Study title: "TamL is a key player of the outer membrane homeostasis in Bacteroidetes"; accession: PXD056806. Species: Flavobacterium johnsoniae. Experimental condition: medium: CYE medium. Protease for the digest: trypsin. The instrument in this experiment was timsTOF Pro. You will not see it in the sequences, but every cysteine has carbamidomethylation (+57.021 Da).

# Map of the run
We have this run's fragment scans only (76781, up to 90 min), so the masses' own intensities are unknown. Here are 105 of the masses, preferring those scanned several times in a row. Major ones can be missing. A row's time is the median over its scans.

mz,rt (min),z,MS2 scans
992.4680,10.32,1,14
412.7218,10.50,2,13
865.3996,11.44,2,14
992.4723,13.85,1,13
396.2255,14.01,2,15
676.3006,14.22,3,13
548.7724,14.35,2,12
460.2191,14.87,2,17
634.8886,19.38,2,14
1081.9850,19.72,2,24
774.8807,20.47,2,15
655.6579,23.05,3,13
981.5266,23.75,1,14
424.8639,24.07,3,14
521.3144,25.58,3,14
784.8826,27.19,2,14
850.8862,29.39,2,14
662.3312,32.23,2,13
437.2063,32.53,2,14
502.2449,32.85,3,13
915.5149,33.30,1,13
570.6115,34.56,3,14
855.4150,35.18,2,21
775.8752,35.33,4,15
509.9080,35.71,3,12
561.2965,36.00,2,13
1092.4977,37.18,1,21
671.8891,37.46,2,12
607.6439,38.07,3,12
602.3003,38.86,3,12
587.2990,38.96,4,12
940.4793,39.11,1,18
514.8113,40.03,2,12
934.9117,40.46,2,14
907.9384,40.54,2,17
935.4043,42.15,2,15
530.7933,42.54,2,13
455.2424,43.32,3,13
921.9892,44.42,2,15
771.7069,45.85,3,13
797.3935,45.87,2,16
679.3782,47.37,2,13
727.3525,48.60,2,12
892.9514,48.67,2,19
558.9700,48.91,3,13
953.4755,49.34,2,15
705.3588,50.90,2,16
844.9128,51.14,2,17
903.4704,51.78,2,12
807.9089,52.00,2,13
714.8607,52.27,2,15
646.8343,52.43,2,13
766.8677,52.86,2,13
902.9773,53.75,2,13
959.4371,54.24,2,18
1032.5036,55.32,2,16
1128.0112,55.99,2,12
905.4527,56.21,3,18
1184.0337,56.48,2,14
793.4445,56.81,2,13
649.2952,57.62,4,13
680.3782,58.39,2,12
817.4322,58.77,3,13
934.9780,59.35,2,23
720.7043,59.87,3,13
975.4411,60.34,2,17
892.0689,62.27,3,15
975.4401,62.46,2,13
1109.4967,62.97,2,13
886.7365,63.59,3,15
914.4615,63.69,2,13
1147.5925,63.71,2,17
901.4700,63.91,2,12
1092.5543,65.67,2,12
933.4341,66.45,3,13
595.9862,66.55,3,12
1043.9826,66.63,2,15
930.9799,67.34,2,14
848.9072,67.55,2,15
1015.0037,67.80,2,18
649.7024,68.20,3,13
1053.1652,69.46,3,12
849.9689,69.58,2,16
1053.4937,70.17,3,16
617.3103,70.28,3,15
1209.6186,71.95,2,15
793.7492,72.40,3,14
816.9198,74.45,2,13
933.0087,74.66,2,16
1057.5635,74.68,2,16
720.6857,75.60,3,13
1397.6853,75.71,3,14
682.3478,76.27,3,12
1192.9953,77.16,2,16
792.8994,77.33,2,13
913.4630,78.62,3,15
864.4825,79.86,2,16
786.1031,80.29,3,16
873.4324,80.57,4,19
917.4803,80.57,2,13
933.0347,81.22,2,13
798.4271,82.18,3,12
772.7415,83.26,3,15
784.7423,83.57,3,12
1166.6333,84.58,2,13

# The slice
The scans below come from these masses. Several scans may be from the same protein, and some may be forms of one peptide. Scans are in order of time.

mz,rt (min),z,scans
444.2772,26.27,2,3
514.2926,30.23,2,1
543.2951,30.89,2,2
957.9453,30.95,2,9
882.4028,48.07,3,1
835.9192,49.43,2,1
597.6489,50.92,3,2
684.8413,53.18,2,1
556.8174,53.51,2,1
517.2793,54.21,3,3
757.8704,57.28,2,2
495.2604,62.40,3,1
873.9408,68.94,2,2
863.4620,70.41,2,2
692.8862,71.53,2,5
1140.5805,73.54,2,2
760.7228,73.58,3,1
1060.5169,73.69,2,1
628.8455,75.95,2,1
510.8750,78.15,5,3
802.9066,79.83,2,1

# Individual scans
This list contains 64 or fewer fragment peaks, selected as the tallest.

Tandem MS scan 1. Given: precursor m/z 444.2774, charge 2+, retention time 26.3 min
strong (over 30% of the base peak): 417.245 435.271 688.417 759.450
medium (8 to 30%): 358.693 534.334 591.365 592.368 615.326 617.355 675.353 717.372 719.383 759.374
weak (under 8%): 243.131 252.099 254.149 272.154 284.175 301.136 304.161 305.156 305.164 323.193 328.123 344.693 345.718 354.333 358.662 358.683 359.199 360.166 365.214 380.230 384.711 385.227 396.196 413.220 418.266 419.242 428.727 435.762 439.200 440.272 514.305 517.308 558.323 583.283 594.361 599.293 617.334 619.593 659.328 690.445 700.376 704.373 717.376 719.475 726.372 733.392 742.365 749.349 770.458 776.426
Rank 1: KAPGVIFR
Match probability: 99%
Peak assignments: {"y3": 435.271, "y4": 534.334, "y5": 591.365, "y6": 688.417, "y7": 759.450, "y7 2+": 380.230, "y2-NH3": 305.164, "y4-NH3": 517.308, "prec-NH3 2+": 435.762, "int(PGV)": 254.149, "int(PGVIF)": 514.305}

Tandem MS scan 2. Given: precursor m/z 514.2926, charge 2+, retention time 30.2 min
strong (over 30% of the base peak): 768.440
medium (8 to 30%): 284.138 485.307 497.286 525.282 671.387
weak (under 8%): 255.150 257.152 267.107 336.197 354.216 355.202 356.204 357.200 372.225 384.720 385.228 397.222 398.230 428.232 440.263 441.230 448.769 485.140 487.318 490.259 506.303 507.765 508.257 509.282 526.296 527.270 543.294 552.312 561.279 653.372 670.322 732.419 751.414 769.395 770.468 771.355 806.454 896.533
Rank 1: MKPWIQPK
Match probability: 99%
Peak assignments: {"y3": 372.225, "y4": 485.307, "y5": 671.387, "y5 2+": 336.197, "y6": 768.440, "y6 2+": 384.720, "y7": 896.533, "y7 2+": 448.769, "b3": 357.200, "y3-NH3": 355.202, "y6-NH3": 751.414, "y7-NH3 2+": 440.263, "int(PW)": 284.138, "int(PWI)": 397.222, "int(WIQ)": 428.232, "int(PWIQ)": 525.282}

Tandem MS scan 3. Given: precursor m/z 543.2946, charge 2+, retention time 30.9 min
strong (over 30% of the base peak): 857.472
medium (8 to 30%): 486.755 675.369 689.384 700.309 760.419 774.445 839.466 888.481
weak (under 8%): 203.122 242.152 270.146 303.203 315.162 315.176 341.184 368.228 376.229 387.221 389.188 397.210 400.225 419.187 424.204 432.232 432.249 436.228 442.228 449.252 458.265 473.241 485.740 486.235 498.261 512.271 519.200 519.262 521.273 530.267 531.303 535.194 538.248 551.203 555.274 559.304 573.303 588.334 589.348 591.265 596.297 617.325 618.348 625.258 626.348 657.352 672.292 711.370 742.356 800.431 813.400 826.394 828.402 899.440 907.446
Rank 1: IDPATGVEVGK
Match probability: 99%
Peak assignments: {"y3": 303.203, "y4": 432.249, "y5": 531.303, "y6": 588.334, "y7": 689.384, "y8": 760.419, "y9": 857.472, "y10 2+": 486.755, "b4": 397.210, "b5": 498.261, "b6": 555.274, "y9-H2O": 839.466, "int(PAT)": 270.146}

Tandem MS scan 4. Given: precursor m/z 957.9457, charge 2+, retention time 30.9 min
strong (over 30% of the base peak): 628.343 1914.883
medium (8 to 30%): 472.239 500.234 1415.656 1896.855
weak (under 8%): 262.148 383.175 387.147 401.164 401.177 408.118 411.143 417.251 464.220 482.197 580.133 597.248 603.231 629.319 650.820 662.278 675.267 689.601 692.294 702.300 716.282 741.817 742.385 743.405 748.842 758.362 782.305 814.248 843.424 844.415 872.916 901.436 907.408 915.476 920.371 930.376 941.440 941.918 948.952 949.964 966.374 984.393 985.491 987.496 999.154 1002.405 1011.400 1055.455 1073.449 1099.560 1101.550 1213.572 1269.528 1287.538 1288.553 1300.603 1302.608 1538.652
Rank 1: not identified

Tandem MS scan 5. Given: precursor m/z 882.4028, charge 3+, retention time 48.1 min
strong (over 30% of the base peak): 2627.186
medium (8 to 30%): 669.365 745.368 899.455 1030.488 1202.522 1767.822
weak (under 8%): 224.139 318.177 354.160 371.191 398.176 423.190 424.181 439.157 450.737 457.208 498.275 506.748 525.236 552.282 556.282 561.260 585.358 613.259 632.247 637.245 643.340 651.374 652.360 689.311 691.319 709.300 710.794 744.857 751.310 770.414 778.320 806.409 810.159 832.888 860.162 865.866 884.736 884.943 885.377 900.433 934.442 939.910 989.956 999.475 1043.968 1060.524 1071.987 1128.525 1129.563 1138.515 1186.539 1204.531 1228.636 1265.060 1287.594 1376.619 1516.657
Rank 1: QLEDYEADHGCVVVMETQTGHVK
Match probability: 90%
Peak assignments: {"y6": 669.365, "y7": 770.414, "y8": 899.455, "y9": 1030.488, "y10": 1129.563, "y11": 1228.636, "y17 2+": 934.442, "y21 2+": 1202.522, "b3": 371.191, "b6": 778.320, "b13": 1516.657, "y9-H2O 2+": 506.748, "y10-H2O 2+": 556.282, "y15-NH3 2+": 832.888, "y18-H2O 2+": 989.956, "y19-NH3 2+": 1071.987, "b2-H2O": 224.139, "b3-NH3": 354.160, "b5-NH3": 632.247}

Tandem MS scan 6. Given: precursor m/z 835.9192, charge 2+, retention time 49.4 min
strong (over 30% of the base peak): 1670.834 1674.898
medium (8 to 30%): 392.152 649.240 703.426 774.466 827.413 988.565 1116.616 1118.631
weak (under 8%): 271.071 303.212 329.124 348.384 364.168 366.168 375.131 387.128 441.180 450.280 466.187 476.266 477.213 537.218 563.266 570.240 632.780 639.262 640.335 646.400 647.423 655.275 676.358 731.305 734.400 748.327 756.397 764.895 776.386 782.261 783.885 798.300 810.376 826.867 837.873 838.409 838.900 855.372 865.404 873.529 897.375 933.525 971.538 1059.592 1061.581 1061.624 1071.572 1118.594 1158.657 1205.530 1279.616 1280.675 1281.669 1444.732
Rank 1: NNYYGADVAGPVFKR
Match probability: 99%
Peak assignments: {"y2": 303.212, "y3": 450.280, "y5": 646.400, "y6": 703.426, "y7": 774.466, "y8": 873.529, "y9": 988.565, "y10": 1059.592, "y11": 1116.616, "y12 2+": 640.335, "b3": 392.152, "b7": 798.300, "b8": 897.375, "y9-NH3": 971.538, "b3-NH3": 375.131, "b4-H2O": 537.218, "a3": 364.168, "prec-NH3 2+": 827.413, "prec": 1670.834}

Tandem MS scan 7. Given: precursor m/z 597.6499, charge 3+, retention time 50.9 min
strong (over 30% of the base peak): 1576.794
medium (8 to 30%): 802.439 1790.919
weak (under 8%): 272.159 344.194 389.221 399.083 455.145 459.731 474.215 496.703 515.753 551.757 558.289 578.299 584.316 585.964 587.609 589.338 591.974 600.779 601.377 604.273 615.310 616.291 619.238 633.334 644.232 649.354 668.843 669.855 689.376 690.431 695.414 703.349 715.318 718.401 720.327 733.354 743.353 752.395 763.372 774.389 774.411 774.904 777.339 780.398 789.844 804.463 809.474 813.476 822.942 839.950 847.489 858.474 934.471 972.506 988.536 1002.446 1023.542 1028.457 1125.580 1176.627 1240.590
Rank 1: TIGYDRIDPATGVEVGK
Match probability: 90%
Peak assignments: {"y7": 689.376, "y10": 972.506, "y15": 1576.794, "b3": 272.159, "b8": 934.471, "y13-H2O 2+": 669.855, "y15-NH3 2+": 780.398, "prec-NH3 3+": 591.974, "prec": 1790.919}

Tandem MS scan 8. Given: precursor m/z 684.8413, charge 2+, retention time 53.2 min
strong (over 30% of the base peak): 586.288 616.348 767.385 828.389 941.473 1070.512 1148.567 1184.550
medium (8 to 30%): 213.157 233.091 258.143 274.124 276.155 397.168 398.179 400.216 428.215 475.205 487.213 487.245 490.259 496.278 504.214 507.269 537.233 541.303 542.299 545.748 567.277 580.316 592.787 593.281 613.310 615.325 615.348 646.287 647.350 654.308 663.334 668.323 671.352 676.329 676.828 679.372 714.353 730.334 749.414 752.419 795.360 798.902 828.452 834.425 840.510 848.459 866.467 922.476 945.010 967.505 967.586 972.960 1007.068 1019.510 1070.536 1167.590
Rank 1: ALNEINQFYQ(+0.98)K
Match probability: 98%
Peak assignments: {"y2": 276.155, "y4": 586.288, "y5": 714.353, "y6": 828.389, "y7": 941.473, "y8": 1070.512, "y9": 1184.550, "y9 2+": 592.787, "b4": 428.215, "b5": 541.303, "y2-H2O": 258.143, "a4": 400.216, "prec-NH3 2+": 676.329, "prec-NH3 2+ iso1": 676.828}

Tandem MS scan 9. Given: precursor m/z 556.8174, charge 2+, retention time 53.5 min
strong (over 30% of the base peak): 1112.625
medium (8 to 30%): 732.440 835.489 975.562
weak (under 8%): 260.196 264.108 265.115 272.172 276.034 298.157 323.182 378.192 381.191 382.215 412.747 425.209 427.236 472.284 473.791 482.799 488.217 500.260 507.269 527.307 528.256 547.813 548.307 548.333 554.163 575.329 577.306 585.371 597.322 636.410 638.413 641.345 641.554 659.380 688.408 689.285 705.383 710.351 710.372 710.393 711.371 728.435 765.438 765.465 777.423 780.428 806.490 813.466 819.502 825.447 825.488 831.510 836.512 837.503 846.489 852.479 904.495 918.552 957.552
Rank 1: HGSVFISLPR
Match probability: 99%
Peak assignments: {"y2": 272.172, "y4": 472.284, "y5": 585.371, "y6": 732.440, "y7": 831.510, "y9": 975.562, "b4": 381.191, "b5": 528.256, "b6": 641.345, "y9-H2O": 957.552, "b3-H2O": 264.108, "a5": 500.260, "prec-H2O 2+": 547.813, "prec": 1112.625}

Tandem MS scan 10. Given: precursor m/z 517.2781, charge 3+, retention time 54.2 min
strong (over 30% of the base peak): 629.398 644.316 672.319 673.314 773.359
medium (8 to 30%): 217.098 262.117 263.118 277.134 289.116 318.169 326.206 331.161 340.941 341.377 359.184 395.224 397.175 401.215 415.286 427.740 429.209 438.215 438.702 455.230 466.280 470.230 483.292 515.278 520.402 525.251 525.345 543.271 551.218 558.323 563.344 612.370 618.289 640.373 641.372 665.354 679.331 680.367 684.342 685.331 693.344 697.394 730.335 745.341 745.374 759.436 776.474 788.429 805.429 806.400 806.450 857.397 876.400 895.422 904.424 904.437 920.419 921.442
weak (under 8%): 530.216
Rank 1: unknown

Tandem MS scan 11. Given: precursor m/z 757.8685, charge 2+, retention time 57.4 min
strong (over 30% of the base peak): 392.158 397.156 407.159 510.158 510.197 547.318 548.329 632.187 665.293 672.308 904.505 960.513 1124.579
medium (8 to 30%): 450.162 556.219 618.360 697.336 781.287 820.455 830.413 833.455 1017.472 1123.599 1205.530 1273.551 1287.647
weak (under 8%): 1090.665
Relative to scan 6, the neutral mass is about 156.10 Da lighter. Recurring here: scan 6's b3. Moved by the same mass: scan 6's y6 to 547.318 (y5 here), y7 to 618.360 (y6 here), y11 to 960.513 (y10 here).
Rank 1: NNYYGADVAGPVFK
Match probability: 90%
Peak assignments: {"y5": 547.318, "y6": 618.360, "y10": 960.513, "y11": 1123.599, "b3": 392.158, "b7-NH3": 781.287, "int(YGAD)": 407.159}

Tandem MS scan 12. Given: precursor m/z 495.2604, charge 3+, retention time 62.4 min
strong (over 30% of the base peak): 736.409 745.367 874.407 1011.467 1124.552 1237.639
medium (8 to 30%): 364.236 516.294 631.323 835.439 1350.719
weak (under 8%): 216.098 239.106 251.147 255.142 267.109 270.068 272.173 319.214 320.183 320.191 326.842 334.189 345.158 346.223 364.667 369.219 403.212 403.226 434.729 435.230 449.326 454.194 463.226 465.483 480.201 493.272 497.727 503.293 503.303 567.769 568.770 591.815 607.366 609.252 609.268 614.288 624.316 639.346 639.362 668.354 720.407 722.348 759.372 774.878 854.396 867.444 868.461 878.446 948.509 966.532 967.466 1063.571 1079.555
Rank 1: no reliable match
Several fragments fit a peptide of similar m/z: MLILHENDLMPR, 3+, precursor 494.59. Ions: y2 272.173, y3 403.212, y4 516.294, y5 631.323, y6 745.367, y7 874.407, y8 1011.467, b9 1079.555, y9 1124.552, y10 1237.639, y11 1350.719

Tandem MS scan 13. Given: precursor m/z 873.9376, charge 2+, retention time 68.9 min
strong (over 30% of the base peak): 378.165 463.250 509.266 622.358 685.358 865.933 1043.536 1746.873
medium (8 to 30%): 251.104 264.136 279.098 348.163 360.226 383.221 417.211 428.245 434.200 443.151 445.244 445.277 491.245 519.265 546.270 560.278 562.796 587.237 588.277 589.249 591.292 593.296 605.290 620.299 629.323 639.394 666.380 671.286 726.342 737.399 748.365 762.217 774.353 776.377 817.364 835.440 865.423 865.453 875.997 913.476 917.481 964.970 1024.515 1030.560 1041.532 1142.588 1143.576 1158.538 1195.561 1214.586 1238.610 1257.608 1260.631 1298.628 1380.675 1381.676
Rank 1: YDVLNTQQYLQYAK
Match probability: 99%
Peak assignments: {"y4": 509.266, "y5": 622.358, "y7": 913.476, "y8": 1041.532, "y9": 1142.588, "y11 2+": 685.358, "b2": 279.098, "b3": 378.165, "b4": 491.245, "b5": 605.290, "b10": 1238.610, "y8-NH3": 1024.515, "y9-H2O 2+": 562.796, "y10-NH3 2+": 620.299, "b5-NH3": 588.277, "b7-NH3": 817.364, "a2": 251.104, "prec-NH3 2+": 865.423, "prec": 1746.873}

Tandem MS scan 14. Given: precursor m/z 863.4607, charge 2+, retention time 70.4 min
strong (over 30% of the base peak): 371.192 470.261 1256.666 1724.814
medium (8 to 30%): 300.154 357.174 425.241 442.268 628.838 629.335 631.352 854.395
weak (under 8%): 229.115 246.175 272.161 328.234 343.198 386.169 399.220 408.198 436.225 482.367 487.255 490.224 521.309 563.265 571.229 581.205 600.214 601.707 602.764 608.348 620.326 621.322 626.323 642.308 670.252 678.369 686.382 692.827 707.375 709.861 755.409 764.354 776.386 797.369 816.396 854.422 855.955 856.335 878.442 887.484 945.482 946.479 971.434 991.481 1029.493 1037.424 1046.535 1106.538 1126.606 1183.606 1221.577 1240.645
Rank 1: DIAAVPITNAESALQGR
Match probability: 90%
Peak assignments: {"y6": 631.352, "y9": 945.482, "y10": 1046.535, "y12": 1256.666, "y12 2+": 628.838, "y13 2+": 678.369, "b2": 229.115, "b3": 300.154, "b4": 371.192, "b5": 470.261, "y10-NH3": 1029.493, "y12-NH3 2+": 620.326, "a3": 272.161, "a4": 343.198, "a5": 442.268, "y12 2+ iso1": 629.335}

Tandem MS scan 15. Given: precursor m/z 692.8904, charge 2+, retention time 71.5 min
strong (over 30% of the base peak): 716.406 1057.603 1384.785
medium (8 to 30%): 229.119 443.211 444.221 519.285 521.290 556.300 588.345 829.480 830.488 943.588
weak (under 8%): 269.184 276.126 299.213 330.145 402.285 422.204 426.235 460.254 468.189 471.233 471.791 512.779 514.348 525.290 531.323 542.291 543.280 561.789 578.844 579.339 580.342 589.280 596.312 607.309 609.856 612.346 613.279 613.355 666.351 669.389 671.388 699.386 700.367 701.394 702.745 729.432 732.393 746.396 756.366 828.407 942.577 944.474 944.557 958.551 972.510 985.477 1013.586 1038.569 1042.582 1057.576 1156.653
Rank 1: DLVDILQGEVRK
Match probability: 99%
Peak assignments: {"y3": 402.285, "y4": 531.323, "y5": 588.345, "y6": 716.406, "y7": 829.480, "y8": 942.577, "y8 2+": 471.791, "y9": 1057.603, "y10": 1156.653, "y10 2+": 578.844, "b2": 229.119, "b4": 443.211, "b5": 556.300, "b6": 669.389, "y6-NH3": 699.386, "prec": 1384.785}

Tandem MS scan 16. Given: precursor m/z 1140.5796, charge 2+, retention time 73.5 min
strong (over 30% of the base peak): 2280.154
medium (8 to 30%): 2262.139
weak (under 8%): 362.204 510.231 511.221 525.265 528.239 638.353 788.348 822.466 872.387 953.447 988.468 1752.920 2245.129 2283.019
Rank 1: QGLNDPYTVENQVAIIYAGSK
Match probability: 90%
Peak assignments: {"y4": 362.204, "y5": 525.265, "y6": 638.353, "y8": 822.466, "y16": 1752.920, "b5": 528.239, "b7": 788.348, "b9": 988.468, "b5-H2O": 510.231, "b5-NH3": 511.221, "b8-NH3": 872.387, "prec": 2280.154}

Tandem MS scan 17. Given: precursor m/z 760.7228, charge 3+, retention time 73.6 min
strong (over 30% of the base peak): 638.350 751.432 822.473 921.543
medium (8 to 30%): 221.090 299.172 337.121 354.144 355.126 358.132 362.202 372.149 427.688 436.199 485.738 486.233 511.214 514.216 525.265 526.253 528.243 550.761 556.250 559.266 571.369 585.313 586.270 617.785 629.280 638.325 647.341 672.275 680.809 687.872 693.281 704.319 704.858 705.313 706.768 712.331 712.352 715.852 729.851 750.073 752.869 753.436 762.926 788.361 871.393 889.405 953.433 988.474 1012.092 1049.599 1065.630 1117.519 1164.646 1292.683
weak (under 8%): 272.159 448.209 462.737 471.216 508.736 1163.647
Same neutral mass as scan 16, at another charge and at about the same time. The peaks in common include scan 16's b5, b7, b9, y4, y5, y6 and y8.
Rank 1: QGLNDPYTVENQVAIIYAGSK
Match probability: 98%
Peak assignments: {"y4": 362.202, "y5": 525.265, "y6": 638.350, "y7": 751.432, "y8": 822.473, "y9": 921.543, "y10": 1049.599, "y11": 1163.647, "y12": 1292.683, "b3": 299.172, "b5": 528.243, "b7": 788.361, "b8": 889.405, "b9": 988.474, "b10": 1117.519, "y12-NH3 2+": 638.325, "y13-NH3 2+": 687.872, "b5-NH3": 511.214, "b8-H2O": 871.393, "int(ENQ)": 372.149, "int(VENQ)": 471.216, "y11 iso1": 1164.646}

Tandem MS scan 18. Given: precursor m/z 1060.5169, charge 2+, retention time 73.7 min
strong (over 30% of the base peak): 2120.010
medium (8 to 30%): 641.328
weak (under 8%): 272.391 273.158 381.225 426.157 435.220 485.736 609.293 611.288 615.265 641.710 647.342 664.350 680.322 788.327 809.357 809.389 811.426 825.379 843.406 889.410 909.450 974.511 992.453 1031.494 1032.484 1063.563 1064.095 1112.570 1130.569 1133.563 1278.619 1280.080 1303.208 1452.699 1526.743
Rank 1: SALYYASSFVGYFPADHPK
Match probability: 90%
Peak assignments: {"y3": 381.225, "y6": 664.350, "y9": 1031.494, "y10": 1130.569, "y15 2+": 843.406, "b4": 435.220, "y10-H2O": 1112.570, "b8-H2O": 825.379, "prec": 2120.010}

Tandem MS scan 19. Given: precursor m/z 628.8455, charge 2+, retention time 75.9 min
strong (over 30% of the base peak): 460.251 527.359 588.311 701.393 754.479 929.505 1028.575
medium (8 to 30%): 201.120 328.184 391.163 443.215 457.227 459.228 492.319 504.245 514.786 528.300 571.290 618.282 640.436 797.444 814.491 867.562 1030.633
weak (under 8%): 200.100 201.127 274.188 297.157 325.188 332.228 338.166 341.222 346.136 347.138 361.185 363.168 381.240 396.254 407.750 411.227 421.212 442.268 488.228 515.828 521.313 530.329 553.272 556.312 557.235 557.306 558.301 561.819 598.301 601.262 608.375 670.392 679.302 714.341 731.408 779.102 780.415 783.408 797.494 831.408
Compared with scan 15, this peptide measures about 128.09 Da lighter. The peaks in common include that scan's b4. Shifted by that mass: scan 15's y3 to 274.188 (y2 here), y5 to 460.251 (y4 here), y6 to 588.311 (y5 here), y7 to 701.393 (y6 here), y8 to 814.491 (y7 here).
Rank 1: DLVDILQGEVR
Match probability: 99%
Peak assignments: {"y2": 274.188, "y4": 460.251, "y5": 588.311, "y6": 701.393, "y7": 814.491, "y7 2+": 407.750, "y8": 929.505, "y9": 1028.575, "y9 2+": 514.786, "b3": 328.184, "b4": 443.215, "b7": 797.444, "y5-NH3": 571.290, "b7-NH3": 780.415, "a2": 201.120}

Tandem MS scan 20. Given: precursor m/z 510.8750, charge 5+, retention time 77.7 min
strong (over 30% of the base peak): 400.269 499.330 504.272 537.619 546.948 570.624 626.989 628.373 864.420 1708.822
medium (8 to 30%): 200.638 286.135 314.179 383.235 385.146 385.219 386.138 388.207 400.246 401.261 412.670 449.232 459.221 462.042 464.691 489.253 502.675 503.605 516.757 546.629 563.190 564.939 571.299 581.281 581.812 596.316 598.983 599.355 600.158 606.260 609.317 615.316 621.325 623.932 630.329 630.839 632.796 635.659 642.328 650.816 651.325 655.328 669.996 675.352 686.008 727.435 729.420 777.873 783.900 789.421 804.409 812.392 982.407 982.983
Rank 1: unknown

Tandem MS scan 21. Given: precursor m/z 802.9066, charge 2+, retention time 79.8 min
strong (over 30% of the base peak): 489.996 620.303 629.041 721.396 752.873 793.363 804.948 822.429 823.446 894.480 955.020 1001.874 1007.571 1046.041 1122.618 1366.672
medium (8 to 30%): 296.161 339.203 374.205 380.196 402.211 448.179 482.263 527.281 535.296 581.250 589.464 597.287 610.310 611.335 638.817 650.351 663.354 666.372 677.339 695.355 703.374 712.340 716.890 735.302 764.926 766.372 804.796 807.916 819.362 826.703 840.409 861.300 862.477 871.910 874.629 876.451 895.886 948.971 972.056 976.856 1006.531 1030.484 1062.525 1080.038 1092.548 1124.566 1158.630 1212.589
Rank 1: no peptide assigned

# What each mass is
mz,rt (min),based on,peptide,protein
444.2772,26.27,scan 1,KAPGVIFR,atpA
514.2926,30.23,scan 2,MKPWIQPK,"CSN1S2 of Bos taurus, a contaminant"
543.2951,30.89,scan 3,IDPATGVEVGK,Cell division protein FtsI (Penicillin-binding protein 3) (A0A1M5FTV0)
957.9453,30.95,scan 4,not assigned,-
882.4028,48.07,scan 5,QLEDYEADHGCVVVMETQTGHVK,Cell division protein FtsI (Penicillin-binding protein 3) (A0A1M5FTV0)
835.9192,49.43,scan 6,NNYYGADVAGPVFKR,Cell division protein FtsI (Penicillin-binding protein 3) (A0A1M5FTV0)
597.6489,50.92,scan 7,TIGYDRIDPATGVEVGK,Cell division protein FtsI (Penicillin-binding protein 3) (A0A1M5FTV0)
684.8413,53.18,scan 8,ALNEINQFYQ(+0.98)K,"CSN1S2 of Bos taurus, a contaminant"
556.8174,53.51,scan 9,HGSVFISLPR,topA
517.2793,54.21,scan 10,not assigned,-
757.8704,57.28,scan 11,NNYYGADVAGPVFK,Cell division protein FtsI (Penicillin-binding protein 3) (A0A1M5FTV0)
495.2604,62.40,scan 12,not assigned,-
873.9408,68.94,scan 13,YDVLNTQQYLQYAK,SusC-like TonB-dependent receptor (A5FD40)
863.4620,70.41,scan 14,DIAAVPITNAESALQGR,SusC-like TonB-dependent receptor (A5FD40)
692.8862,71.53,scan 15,DLVDILQGEVRK,rbfA
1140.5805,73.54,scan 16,QGLNDPYTVENQVAIIYAGSK,atpA
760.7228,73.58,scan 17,QGLNDPYTVENQVAIIYAGSK,atpA
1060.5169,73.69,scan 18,SALYYASSFVGYFPADHPK,Cell division protein FtsI (Penicillin-binding protein 3) (A0A1M5FTV0)
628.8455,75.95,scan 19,DLVDILQGEVR,rbfA
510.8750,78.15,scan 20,not assigned,-
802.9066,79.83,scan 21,not assigned,-

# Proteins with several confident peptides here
- Scans 1, 16 and 17: 2 peptides of ATP synthase subunit alpha (atpA, A5FL34). These scans cover residues 134-141 and 447-467 of its 525 residues.
- Scans 2 and 8: 2 peptides of Alpha-S2-casein (CSN1S2, P02663, Bos taurus), a common contaminant. These scans cover residues 96-106 and 205-212 of its 222 residues.
- Scans 3, 5, 6, 7, 11 and 18: 6 peptides of Cell division protein FtsI (Penicillin-binding protein 3) (SAMN05444388_10195, A0A1M5FTV0). These scans cover residues 176-192, 255-277, 527-545 and 560-574 of its 669 residues.
- Scans 13 and 14: 2 peptides of SusC-like TonB-dependent receptor (Fjoh_3871, A5FD40). These scans cover residues 129-145 and 248-261 of its 1002 residues.
- Scans 15 and 19: 2 peptides of Ribosome-binding factor A (rbfA, A5FL10). These scans cover residues 16-27 of its 130 residues.